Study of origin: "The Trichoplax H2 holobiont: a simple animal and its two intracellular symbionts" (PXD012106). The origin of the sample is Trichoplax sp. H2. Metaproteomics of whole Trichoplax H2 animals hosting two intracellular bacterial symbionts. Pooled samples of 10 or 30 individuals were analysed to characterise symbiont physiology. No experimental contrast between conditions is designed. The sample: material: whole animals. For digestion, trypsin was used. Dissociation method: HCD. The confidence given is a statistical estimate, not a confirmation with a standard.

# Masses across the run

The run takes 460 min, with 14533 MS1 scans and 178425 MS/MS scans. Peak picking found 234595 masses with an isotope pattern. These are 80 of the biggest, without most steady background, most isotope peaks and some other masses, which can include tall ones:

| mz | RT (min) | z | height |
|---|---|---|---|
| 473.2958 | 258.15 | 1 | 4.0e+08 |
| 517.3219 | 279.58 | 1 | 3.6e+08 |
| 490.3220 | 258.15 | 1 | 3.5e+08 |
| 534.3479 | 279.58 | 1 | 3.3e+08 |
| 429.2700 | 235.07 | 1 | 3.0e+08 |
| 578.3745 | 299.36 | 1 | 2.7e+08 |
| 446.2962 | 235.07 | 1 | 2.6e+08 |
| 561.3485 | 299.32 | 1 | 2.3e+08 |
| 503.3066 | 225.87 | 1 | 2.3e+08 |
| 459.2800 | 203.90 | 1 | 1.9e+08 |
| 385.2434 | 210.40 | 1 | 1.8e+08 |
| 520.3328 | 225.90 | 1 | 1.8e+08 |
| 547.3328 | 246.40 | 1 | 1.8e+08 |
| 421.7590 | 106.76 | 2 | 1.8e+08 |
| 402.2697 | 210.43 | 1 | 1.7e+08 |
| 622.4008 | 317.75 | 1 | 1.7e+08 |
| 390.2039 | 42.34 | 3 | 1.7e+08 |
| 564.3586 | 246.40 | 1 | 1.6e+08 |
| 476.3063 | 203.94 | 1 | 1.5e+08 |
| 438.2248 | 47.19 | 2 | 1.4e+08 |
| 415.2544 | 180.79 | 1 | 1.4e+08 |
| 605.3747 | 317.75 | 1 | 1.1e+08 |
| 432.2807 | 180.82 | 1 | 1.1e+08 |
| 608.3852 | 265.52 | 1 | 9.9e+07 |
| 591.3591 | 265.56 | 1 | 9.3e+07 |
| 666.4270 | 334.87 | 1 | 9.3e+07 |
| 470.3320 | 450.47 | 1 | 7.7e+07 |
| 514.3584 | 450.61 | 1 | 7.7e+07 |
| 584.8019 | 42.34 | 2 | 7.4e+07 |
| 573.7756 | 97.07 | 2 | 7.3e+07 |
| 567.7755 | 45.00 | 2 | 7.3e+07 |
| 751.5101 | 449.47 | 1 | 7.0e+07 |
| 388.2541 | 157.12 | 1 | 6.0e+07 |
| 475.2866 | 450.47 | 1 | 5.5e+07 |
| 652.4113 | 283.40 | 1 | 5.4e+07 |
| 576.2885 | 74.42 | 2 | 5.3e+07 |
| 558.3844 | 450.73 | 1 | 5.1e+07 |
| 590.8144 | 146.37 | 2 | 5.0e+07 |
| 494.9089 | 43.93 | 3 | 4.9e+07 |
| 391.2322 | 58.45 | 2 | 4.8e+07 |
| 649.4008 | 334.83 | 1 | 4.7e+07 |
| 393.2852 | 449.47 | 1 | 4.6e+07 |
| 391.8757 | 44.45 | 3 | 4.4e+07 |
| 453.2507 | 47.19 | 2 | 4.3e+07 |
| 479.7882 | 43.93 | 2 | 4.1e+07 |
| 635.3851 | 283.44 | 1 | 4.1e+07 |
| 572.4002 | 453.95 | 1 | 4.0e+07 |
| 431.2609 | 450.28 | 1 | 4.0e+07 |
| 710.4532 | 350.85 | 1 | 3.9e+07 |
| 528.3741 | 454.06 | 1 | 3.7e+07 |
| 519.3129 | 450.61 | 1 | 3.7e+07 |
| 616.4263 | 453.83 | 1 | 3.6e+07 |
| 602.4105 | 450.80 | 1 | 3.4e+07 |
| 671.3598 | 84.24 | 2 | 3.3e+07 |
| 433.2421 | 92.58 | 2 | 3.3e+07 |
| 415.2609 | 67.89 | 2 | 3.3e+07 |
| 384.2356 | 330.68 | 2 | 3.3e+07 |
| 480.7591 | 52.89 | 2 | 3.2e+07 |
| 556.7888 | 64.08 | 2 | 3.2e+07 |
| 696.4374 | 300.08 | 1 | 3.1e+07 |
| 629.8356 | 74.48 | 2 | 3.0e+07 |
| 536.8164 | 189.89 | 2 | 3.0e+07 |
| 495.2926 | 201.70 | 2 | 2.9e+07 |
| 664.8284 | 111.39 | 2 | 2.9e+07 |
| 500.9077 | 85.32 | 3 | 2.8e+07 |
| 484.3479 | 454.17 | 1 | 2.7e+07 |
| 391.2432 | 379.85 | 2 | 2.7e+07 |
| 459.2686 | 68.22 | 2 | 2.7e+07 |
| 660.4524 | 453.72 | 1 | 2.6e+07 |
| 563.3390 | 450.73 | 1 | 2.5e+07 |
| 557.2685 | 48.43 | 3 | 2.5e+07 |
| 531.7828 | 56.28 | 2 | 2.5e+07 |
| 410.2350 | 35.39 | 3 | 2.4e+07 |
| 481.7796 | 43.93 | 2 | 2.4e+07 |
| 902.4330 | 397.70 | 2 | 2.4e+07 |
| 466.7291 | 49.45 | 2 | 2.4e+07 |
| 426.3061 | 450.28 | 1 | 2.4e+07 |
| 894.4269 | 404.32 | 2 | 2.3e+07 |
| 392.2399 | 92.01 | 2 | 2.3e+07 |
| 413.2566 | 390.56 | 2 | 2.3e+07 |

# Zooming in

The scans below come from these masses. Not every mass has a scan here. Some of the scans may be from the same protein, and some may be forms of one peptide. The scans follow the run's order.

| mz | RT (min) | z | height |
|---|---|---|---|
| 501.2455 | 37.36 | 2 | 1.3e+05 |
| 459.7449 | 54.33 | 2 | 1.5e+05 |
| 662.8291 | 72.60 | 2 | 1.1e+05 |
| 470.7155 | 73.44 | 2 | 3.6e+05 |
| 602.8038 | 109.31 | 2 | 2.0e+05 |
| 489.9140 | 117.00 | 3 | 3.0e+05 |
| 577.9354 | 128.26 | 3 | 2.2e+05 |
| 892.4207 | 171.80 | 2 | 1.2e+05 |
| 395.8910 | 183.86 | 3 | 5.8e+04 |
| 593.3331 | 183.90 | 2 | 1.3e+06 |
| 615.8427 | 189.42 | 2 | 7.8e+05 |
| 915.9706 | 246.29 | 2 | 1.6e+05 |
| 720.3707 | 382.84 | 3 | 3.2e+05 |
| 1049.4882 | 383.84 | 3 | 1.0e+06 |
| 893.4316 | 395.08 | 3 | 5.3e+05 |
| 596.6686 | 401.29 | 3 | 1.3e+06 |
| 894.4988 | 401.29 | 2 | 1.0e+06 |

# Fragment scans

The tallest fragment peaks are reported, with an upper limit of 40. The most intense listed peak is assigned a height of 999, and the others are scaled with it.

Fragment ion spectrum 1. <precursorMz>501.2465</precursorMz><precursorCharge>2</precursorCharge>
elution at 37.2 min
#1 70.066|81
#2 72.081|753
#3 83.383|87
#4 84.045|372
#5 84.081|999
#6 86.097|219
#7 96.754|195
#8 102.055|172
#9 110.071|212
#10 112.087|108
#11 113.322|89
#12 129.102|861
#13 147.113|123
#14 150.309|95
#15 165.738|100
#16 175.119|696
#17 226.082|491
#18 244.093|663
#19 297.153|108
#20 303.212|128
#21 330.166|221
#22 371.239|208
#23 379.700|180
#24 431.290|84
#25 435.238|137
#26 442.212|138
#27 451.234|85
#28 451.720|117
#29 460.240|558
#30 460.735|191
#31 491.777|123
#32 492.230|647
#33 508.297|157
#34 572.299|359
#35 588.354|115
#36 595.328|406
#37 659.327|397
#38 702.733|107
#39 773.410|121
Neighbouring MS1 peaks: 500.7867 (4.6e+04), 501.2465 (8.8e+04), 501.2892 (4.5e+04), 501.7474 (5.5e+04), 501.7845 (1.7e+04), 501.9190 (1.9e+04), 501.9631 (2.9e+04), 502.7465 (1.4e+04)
Leading candidate: ENVSHM[Oxidation]IR
ID confidence: 99%
Lower-ranked matches: none
From: Prohibitin (TRIADDRAFT_64271, B3S840, Trichoplax adhaerens)
Annotated peaks:
immonium V 72.081
immonium E-H2O 84.045
immonium L/I 86.097
a1 102.055
immonium H 110.071
immonium R-NH3 112.087
y1 175.119
b2-H2O 226.082
b2 244.093
y5++ 330.166
y3-CH4SO 371.239
y6++ 379.700
y3 435.238
y4-CH4SO 508.297
y4 572.299
y5-CH4SO 595.328
y5 659.327

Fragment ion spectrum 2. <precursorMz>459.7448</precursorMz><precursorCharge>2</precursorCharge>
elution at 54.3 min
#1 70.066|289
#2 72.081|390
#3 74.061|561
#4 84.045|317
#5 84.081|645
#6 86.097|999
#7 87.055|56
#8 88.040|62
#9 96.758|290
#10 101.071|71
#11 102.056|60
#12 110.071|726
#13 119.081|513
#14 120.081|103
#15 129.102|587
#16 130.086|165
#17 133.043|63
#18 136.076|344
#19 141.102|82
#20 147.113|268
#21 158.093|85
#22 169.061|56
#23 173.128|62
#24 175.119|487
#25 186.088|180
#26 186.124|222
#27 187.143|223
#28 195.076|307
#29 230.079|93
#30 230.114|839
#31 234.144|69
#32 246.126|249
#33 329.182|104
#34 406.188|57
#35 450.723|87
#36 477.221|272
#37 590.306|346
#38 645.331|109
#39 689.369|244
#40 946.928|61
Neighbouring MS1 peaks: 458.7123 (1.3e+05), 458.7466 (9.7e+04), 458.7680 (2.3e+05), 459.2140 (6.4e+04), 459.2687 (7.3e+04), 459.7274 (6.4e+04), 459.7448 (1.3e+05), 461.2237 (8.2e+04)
Leading candidate: TQVIAAC[Carbamidomethyl]R
ID confidence: 99%
Lower-ranked matches: none
From: Bardet-Biedl syndrome 2 protein homolog (TRIADDRAFT_29585, B3S5T1, Trichoplax adhaerens)
Annotated peaks:
immonium V 72.081
a1 74.061
immonium Q-NH3 84.045
immonium L/I 86.097
immonium Q 101.071
immonium C(cam) 133.043
y1-NH3 158.093
y1 175.119
b2 230.114
b3 329.182
y3 406.188
y4 477.221
y5 590.306
y6 689.369

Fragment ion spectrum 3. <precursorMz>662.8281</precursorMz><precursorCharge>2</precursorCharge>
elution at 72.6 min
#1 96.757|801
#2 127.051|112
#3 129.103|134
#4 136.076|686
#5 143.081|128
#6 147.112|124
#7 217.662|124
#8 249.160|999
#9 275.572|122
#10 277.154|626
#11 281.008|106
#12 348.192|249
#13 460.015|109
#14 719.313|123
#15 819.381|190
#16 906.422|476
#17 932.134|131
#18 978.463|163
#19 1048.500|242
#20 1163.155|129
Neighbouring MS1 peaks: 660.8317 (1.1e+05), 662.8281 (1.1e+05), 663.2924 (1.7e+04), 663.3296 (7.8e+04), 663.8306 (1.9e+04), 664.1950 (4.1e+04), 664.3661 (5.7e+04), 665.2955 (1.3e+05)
Leading candidate: YLAASGASDNTVR
ID confidence: 90%
Lower-ranked matches: none
From: Uncharacterized protein (TRIADDRAFT_3589, B3RLG3, Trichoplax adhaerens)
Annotated peaks:
immonium Y 136.076
int(AA) 143.081
a2 249.160
b2 277.154
b3 348.192
y9 906.422
y11 1048.500

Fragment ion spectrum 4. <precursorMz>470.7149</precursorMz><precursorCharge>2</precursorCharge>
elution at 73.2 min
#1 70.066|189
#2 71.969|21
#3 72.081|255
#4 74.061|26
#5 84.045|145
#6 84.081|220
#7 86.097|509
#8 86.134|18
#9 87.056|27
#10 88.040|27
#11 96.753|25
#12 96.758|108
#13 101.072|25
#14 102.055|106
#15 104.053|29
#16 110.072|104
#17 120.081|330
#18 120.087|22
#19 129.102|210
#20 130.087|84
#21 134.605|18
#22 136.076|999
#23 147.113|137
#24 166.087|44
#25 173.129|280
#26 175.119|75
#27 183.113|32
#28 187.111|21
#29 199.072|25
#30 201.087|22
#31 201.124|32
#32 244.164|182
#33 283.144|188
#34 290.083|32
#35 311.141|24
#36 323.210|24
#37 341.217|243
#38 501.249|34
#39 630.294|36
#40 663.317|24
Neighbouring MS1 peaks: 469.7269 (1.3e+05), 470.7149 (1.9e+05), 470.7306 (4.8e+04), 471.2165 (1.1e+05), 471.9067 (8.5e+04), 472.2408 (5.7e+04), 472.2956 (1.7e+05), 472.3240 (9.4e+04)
Leading candidate: YFEC[Carbamidomethyl]PPK
ID confidence: 99%
Lower-ranked matches: none
From: CAP-Gly domain-containing protein (TRIADDRAFT_53386, B3RP32, Trichoplax adhaerens)
Annotated peaks:
immonium P 70.066
immonium E-H2O 84.045
immonium K-NH3 84.081
immonium E 102.055
immonium F 120.081
y1-H2O 129.102
y1-NH3 130.087
immonium Y 136.076
y1 147.113
y2 244.164
a2 283.144
b2 311.141
y3-H2O 323.210
y3 341.217
y4 501.249
y5 630.294

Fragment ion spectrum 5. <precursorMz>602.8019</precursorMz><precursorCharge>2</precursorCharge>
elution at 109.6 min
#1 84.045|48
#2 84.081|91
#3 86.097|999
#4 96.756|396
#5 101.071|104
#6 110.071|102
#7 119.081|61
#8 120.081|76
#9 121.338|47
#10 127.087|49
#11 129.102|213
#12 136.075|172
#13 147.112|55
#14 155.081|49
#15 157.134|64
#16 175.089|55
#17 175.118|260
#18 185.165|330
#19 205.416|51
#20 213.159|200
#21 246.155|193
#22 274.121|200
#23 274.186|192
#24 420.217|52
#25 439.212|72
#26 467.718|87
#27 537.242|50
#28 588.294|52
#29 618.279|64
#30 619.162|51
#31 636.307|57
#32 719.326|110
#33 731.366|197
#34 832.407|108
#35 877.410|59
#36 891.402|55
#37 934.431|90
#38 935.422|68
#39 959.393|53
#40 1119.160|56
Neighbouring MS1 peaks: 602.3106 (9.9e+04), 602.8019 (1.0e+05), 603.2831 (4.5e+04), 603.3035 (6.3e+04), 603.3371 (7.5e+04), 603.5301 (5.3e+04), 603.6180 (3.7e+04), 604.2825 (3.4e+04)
Leading candidate: MAAVITAEGDAR
ID confidence: 99%
Lower-ranked matches: none
From: Prohibitin (TRIADDRAFT_64271, B3S840, Trichoplax adhaerens)
Annotated peaks:
immonium E-H2O 84.045
immonium L/I 86.097
a2 175.089
y1 175.118
y2 246.155
b3 274.121
y6 618.279
y7 719.326
y8 832.407

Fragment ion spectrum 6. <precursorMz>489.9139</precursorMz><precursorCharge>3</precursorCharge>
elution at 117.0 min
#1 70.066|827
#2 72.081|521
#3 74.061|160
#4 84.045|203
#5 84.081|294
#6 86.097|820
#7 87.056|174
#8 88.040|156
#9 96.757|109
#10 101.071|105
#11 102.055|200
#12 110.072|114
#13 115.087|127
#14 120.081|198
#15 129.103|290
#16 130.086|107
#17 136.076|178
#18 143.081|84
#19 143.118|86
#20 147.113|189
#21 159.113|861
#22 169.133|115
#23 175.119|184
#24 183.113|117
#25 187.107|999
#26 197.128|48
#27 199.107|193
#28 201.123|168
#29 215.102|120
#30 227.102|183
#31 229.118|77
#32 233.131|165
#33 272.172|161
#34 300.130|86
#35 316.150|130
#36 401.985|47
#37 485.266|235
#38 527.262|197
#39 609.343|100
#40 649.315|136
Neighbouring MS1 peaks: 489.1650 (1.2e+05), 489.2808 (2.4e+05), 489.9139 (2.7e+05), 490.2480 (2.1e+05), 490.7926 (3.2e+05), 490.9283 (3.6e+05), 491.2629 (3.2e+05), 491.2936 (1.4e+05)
Leading candidate: SVEVPESMTVHPR
ID confidence: 99%
Lower-ranked matches: none
From: Transketolase-like pyrimidine-binding domain-containing protein (TRIADDRAFT_19360, B3RJT4, Trichoplax adhaerens)
Annotated peaks:
immonium P 70.066
immonium V 72.081
immonium T 74.061
immonium E-H2O 84.045
immonium E 102.055
immonium H 110.072
a2 159.113
int(VP-CO) 169.133
y1 175.119
int(TV-H2O) 183.113
b2 187.107
int(VP) 197.128
int(PE-CO) 199.107
int(TV) 201.123
int(PE) 227.102
int(VE) 229.118
y2 272.172
b3 316.150
y9++ 527.262
y5 609.343

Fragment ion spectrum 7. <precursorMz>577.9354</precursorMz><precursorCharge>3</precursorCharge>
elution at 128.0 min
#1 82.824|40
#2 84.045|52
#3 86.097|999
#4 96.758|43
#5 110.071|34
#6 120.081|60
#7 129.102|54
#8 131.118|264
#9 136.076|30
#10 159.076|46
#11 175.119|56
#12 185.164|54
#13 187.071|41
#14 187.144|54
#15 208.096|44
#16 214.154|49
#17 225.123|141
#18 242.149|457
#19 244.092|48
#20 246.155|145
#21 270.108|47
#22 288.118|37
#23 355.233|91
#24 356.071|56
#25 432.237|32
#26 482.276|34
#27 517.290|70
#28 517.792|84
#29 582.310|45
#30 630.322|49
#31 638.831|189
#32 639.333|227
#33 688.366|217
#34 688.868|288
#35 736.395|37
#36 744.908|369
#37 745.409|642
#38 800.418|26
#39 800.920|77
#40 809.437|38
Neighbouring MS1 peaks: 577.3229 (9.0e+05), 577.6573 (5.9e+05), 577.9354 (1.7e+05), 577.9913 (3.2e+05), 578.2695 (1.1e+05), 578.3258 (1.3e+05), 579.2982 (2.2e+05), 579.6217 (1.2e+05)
Leading candidate: DATIAFEENGHSVDAR
ID confidence: 90%
Lower-ranked matches: none
From: Cytochrome b5 (TRIADDRAFT_9293, B3SCI3, Trichoplax adhaerens)
Annotated peaks:
immonium E-H2O 84.045
immonium L/I 86.097
immonium H 110.071
immonium F 120.081
a2 159.076
y1 175.119
b2 187.071
y2 246.155
b3-H2O 270.108
b3 288.118

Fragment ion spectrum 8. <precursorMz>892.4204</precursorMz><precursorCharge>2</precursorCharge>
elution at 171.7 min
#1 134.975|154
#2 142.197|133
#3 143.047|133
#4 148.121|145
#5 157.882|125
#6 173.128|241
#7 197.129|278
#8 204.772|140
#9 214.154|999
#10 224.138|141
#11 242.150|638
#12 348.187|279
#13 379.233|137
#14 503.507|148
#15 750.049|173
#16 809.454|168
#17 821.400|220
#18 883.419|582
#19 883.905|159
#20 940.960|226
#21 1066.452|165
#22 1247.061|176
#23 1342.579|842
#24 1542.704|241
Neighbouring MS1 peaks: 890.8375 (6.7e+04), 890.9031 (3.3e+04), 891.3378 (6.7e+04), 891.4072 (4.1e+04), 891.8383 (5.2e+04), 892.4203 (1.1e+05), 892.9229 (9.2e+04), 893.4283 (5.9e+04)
Leading candidate: QLSIGDADYSESGLSNK
ID confidence: 90%
Lower-ranked matches: none
From: Transketolase-like pyrimidine-binding domain-containing protein (TRIADDRAFT_19360, B3RJT4, Trichoplax adhaerens)
Annotated peaks:
a2 214.154
b2-H2O 224.138
b2 242.150
y3 348.187
y8 821.400
prec-H2O++ 883.419
prec-NH3++ 883.905
y13 1342.579
y15 1542.704

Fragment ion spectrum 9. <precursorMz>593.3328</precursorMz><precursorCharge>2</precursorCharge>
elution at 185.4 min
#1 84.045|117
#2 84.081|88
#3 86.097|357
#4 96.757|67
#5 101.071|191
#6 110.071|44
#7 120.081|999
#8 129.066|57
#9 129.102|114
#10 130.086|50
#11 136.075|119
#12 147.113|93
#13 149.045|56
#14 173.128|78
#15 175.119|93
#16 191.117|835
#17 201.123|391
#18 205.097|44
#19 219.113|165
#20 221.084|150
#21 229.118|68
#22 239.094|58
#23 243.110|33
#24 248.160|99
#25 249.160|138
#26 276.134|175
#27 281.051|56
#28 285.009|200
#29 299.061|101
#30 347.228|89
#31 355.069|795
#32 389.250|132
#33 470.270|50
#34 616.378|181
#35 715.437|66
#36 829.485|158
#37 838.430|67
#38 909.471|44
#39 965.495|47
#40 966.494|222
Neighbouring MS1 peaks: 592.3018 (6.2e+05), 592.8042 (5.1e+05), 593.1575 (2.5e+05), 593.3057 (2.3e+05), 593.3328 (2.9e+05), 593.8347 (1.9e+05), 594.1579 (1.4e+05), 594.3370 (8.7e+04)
Leading candidate: DLQNVNITIR
ID confidence: 99%
Lower-ranked matches: none
From: Prohibitin (TRIADDRAFT_64271, B3S840, Trichoplax adhaerens)
Annotated peaks:
immonium Q-NH3 84.045
immonium L/I 86.097
immonium Q 101.071
y1 175.119
a2 201.123
b2 229.118
y3 389.250
y8-H2O++ 470.270
y5 616.378
y6 715.437
y7 829.485

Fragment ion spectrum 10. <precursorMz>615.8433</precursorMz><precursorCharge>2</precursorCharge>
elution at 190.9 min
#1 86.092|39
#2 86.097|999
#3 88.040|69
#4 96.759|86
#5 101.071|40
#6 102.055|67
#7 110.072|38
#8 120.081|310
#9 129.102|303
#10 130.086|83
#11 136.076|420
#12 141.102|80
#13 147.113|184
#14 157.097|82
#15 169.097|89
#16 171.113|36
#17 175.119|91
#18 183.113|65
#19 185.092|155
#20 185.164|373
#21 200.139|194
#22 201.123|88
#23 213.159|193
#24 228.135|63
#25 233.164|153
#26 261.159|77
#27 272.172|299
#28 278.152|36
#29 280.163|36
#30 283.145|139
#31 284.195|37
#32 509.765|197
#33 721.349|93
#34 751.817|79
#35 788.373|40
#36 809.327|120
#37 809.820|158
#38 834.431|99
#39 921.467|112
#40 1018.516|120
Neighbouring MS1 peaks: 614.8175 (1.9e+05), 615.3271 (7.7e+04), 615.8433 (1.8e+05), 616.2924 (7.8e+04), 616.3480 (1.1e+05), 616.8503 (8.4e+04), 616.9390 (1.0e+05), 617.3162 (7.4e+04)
Leading candidate: VLPSITNEVMK
ID confidence: 99%
Lower-ranked matches: none
From: Prohibitin (TRIADDRAFT_64271, B3S840, Trichoplax adhaerens)
Annotated peaks:
immonium L/I 86.097
immonium E 102.055
y1-H2O 129.102
y1-NH3 130.086
y1 147.113
int(PS-CO) 157.097
int(SI-H2O) 183.113
int(PS) 185.092
a2 185.164
int(SI) 201.123
b2 213.159
y2 278.152
y9++ 509.765
y6 721.349
y7 834.431
y8 921.467
y9 1018.516

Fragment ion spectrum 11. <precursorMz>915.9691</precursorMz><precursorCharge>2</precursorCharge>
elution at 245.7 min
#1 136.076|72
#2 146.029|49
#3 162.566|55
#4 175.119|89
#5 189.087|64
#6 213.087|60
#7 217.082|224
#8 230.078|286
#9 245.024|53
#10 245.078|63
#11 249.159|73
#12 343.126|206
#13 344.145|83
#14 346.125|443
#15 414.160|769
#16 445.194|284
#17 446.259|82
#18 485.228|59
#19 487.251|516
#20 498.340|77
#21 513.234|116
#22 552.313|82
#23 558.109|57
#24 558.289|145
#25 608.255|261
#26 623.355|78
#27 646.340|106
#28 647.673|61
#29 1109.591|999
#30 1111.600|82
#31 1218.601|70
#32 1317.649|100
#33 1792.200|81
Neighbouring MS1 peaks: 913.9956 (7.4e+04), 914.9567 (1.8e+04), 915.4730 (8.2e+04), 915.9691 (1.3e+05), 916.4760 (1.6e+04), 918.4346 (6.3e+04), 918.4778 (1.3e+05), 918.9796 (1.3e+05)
Leading candidate: TDEVYIPLNNIAPDQK at M+1
ID confidence: 90%
Lower-ranked matches: none
From: Transketolase-like pyrimidine-binding domain-containing protein (TRIADDRAFT_19360, B3RJT4, Trichoplax adhaerens)
Annotated peaks:
immonium Y 136.076
a2 189.087
int(PD) 213.087
b2 217.082
int(DE) 245.078
int(DEV) 344.145
b3 346.125
b4 445.194
y4 487.251
int(PLNNI) 552.313
y5 558.289
b5 608.255
int(PLNNIA) 623.355
y10 1109.591

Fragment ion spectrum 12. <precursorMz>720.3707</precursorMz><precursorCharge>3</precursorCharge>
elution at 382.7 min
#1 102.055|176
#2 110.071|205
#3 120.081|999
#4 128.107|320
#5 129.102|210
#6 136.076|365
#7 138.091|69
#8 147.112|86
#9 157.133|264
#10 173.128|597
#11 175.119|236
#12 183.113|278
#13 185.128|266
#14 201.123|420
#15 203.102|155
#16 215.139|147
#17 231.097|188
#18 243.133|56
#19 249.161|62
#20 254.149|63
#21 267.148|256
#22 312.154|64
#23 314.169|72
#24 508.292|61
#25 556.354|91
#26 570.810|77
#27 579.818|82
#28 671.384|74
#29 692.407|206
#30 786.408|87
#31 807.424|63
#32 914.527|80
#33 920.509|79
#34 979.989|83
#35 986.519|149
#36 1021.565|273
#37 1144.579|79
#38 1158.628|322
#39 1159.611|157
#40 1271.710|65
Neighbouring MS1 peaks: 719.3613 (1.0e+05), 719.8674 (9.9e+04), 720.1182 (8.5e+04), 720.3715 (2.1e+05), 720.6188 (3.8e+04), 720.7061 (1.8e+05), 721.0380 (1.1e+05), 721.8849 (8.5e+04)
Leading candidate: VTENTDDLIHTLDLAYGIR
ID confidence: 99%
Lower-ranked matches: none
From: CYTH domain-containing protein (TRIADDRAFT_63979, B3RX64, Trichoplax adhaerens)
Annotated peaks:
immonium E 102.055
immonium H 110.071
immonium Y 136.076
int(LA-CO) 157.133
a2 173.128
y1 175.119
b2-H2O 183.113
int(LA) 185.128
b2 201.123
int(TE-CO) 203.102
int(TL) 215.139
int(TE) 231.097
b3-H2O 312.154
y4 508.292
y10-H2O++ 570.810
y10++ 579.818
y6 692.407
y7 807.424
y8 920.509
y17++ 979.989
y9 1021.565
y10 1158.628
y11 1271.710

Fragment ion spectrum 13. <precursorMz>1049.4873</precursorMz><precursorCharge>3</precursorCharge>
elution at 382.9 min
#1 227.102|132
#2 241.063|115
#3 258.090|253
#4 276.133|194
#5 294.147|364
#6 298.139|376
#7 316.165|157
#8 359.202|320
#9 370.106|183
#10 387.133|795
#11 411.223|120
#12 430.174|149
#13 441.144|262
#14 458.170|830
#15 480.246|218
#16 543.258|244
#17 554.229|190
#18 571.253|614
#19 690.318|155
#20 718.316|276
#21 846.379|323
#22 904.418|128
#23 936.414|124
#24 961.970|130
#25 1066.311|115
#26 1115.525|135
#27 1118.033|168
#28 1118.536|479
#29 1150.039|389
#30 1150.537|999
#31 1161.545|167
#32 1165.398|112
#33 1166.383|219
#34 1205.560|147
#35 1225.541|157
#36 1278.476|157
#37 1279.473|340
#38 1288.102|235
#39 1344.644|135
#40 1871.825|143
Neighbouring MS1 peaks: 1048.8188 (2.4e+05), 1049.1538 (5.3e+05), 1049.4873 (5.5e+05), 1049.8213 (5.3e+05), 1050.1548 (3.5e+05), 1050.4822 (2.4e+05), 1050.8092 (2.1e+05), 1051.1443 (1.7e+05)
Leading candidate: MDNDQSLLGSYPVEDNMIIHAIDTDPSR
ID confidence: 60%
Lower-ranked matches: none
From: CAP-Gly domain-containing protein (TRIADDRAFT_53386, B3RP32, Trichoplax adhaerens), if the peptide is right
Annotated peaks:
y3 359.202
y6 690.318
y16-H2O++ 904.418
y17++ 961.970
y20++ 1115.525

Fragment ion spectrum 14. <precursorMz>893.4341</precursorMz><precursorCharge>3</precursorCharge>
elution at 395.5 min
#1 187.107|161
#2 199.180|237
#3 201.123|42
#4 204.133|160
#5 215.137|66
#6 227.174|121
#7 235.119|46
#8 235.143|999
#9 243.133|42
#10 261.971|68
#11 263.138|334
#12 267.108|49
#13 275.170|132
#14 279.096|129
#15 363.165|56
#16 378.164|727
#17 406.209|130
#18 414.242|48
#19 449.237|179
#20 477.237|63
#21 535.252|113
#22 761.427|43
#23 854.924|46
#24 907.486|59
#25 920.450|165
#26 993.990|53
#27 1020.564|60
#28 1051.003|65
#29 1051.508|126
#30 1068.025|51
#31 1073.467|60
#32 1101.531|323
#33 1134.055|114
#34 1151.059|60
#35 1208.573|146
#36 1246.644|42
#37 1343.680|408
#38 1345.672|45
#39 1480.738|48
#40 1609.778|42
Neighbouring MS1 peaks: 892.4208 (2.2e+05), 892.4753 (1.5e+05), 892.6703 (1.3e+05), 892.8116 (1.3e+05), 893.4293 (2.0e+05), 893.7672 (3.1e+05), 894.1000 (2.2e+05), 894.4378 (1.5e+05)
Leading candidate: VYDVTNFMVEHPGGEEILLEMAGK
ID confidence: 99%
Lower-ranked matches: none
From: Cytochrome b5 (TRIADDRAFT_9293, B3SCI3, Trichoplax adhaerens)
Annotated peaks:
y2-NH3 187.107
int(IL-CO) 199.180
int(VT) 201.123
y2 204.133
int(EI-CO) 215.137
int(IL) 227.174
int(HP) 235.119
a2 235.143
int(EI) 243.133
b2 263.138
int(EH) 267.108
y3 275.170
int(YD) 279.096
int(TNF) 363.165
b3 378.164
y4 406.209
a4 449.237
b4 477.237
y5 535.252
y16++ 854.924
y17++ 920.450
y18++ 993.990
y19++ 1051.003
y19++ 13C 1051.508
y20++ 1101.531
y21++ 1151.059
y22++ 1208.573
y13 1343.680
y14 1480.738
y15 1609.778

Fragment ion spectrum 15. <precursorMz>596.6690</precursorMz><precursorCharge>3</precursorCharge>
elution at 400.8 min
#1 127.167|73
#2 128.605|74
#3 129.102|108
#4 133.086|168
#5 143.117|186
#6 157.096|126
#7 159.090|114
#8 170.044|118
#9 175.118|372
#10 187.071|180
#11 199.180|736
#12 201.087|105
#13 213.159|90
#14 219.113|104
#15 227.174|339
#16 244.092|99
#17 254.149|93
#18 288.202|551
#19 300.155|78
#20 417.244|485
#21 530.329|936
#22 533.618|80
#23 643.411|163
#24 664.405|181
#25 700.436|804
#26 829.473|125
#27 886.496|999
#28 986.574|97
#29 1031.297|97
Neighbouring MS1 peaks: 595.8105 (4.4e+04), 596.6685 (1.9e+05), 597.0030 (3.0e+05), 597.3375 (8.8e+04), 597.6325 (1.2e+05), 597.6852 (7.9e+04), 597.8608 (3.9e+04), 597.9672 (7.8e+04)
Leading candidate: LLASAFAEVGEGLIELR
ID confidence: 99%
Lower-ranked matches: none
From: Prohibitin (TRIADDRAFT_64271, B3S840, Trichoplax adhaerens)
Annotated peaks:
int(VG-CO) 129.102
int(VG) 157.096
y1 175.118
int(GE) 187.071
a2 199.180
int(AE) 201.087
int(AF) 219.113
b2 227.174
int(GEG) 244.092
y2 288.202
int(AEV) 300.155
y3 417.244
y4 530.329
y5 643.411
y6 700.436
y7 829.473
y8 886.496

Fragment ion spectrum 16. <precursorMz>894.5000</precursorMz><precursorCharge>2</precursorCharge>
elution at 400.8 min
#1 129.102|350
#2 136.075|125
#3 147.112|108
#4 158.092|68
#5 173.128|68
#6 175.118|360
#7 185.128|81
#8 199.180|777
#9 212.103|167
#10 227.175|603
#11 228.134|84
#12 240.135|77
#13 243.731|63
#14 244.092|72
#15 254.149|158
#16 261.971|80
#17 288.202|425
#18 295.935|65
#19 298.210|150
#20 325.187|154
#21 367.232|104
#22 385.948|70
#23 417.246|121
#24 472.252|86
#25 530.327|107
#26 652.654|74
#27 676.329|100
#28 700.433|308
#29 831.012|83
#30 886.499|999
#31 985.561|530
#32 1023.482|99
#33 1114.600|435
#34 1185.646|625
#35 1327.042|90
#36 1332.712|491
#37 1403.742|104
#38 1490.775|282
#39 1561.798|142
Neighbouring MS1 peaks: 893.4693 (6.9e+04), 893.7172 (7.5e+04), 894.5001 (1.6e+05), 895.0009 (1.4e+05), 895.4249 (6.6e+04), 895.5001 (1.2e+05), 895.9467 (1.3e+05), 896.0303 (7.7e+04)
Same neutral mass as scan 15, in a different charge state and at about the same time. Shared peaks include that scan's b2, y1, y2, y3, y4, y6 and y8.
Leading candidate: LLASAFAEVGEGLIELR
ID confidence: 99%
Lower-ranked matches: none
From: Prohibitin (TRIADDRAFT_64271, B3S840, Trichoplax adhaerens)
Annotated peaks:
y1-NH3 158.092
y1 175.118
int(LA) 185.128
a2 199.180
b2 227.175
int(GEG) 244.092
y2 288.202
b3 298.210
b4-H2O 367.232
y3 417.246
y4 530.327
y6 700.433
y8 886.499
y9 985.561
y10 1114.600
y11 1185.646
y12 1332.712
y13 1403.742
y14 1490.775
y15 1561.798

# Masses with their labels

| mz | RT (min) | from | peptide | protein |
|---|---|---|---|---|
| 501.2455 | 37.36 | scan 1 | ENVSHM[Oxidation]IR | Prohibitin (B3S840) |
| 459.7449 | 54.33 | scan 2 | TQVIAAC[Carbamidomethyl]R | Bardet-Biedl syndrome 2 protein homolog (B3S5T1) |
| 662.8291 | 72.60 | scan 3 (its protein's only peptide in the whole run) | YLAASGASDNTVR | Uncharacterized protein (B3RLG3) (rests on one peptide) |
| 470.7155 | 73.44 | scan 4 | YFEC[Carbamidomethyl]PPK | CAP-Gly domain-containing protein (B3RP32) |
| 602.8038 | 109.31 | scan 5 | MAAVITAEGDAR | Prohibitin (B3S840) |
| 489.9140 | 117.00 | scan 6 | SVEVPESMTVHPR | Transketolase-like pyrimidine-binding domain-containing protein (B3RJT4) |
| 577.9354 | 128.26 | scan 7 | DATIAFEENGHSVDAR | Cytochrome b5 (B3SCI3) |
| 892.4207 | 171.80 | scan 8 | QLSIGDADYSESGLSNK | Transketolase-like pyrimidine-binding domain-containing protein (B3RJT4) |
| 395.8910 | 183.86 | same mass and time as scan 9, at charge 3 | DLQNVNITIR | Prohibitin (B3S840) |
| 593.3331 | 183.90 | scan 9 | DLQNVNITIR | Prohibitin (B3S840) |
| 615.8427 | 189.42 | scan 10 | VLPSITNEVMK | Prohibitin (B3S840) |
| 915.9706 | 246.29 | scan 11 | TDEVYIPLNNIAPDQK at M+1 | Transketolase-like pyrimidine-binding domain-containing protein (B3RJT4) |
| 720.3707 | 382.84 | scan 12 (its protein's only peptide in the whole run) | VTENTDDLIHTLDLAYGIR | CYTH domain-containing protein (B3RX64) (rests on one peptide) |
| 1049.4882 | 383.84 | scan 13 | MDNDQSLLGSYPVEDNMIIHAIDTDPSR (uncertain) | CAP-Gly domain-containing protein (B3RP32), if the peptide is right |
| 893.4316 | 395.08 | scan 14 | VYDVTNFMVEHPGGEEILLEMAGK | Cytochrome b5 (B3SCI3) |
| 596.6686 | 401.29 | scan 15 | LLASAFAEVGEGLIELR | Prohibitin (B3S840) |
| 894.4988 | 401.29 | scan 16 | LLASAFAEVGEGLIELR | Prohibitin (B3S840) |

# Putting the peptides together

- Scans 1, 5, 9, 10, 15 and 16: 5 peptides of Prohibitin (TRIADDRAFT_64271, B3S840, Trichoplax adhaerens). These scans cover residues 84-93, 118-128, 144-151, 208-219 and 223-239 of its 273 residues.
- Scans 6, 8 and 11: 3 peptides of Transketolase-like pyrimidine-binding domain-containing protein (TRIADDRAFT_19360, B3RJT4, Trichoplax adhaerens). These scans cover residues 202-218, 433-445 and 508-523 of its 814 residues.
- Scans 7 and 14: 2 peptides of Cytochrome b5 (TRIADDRAFT_9293, B3SCI3, Trichoplax adhaerens). These scans cover residues 25-64 of its 75 residues.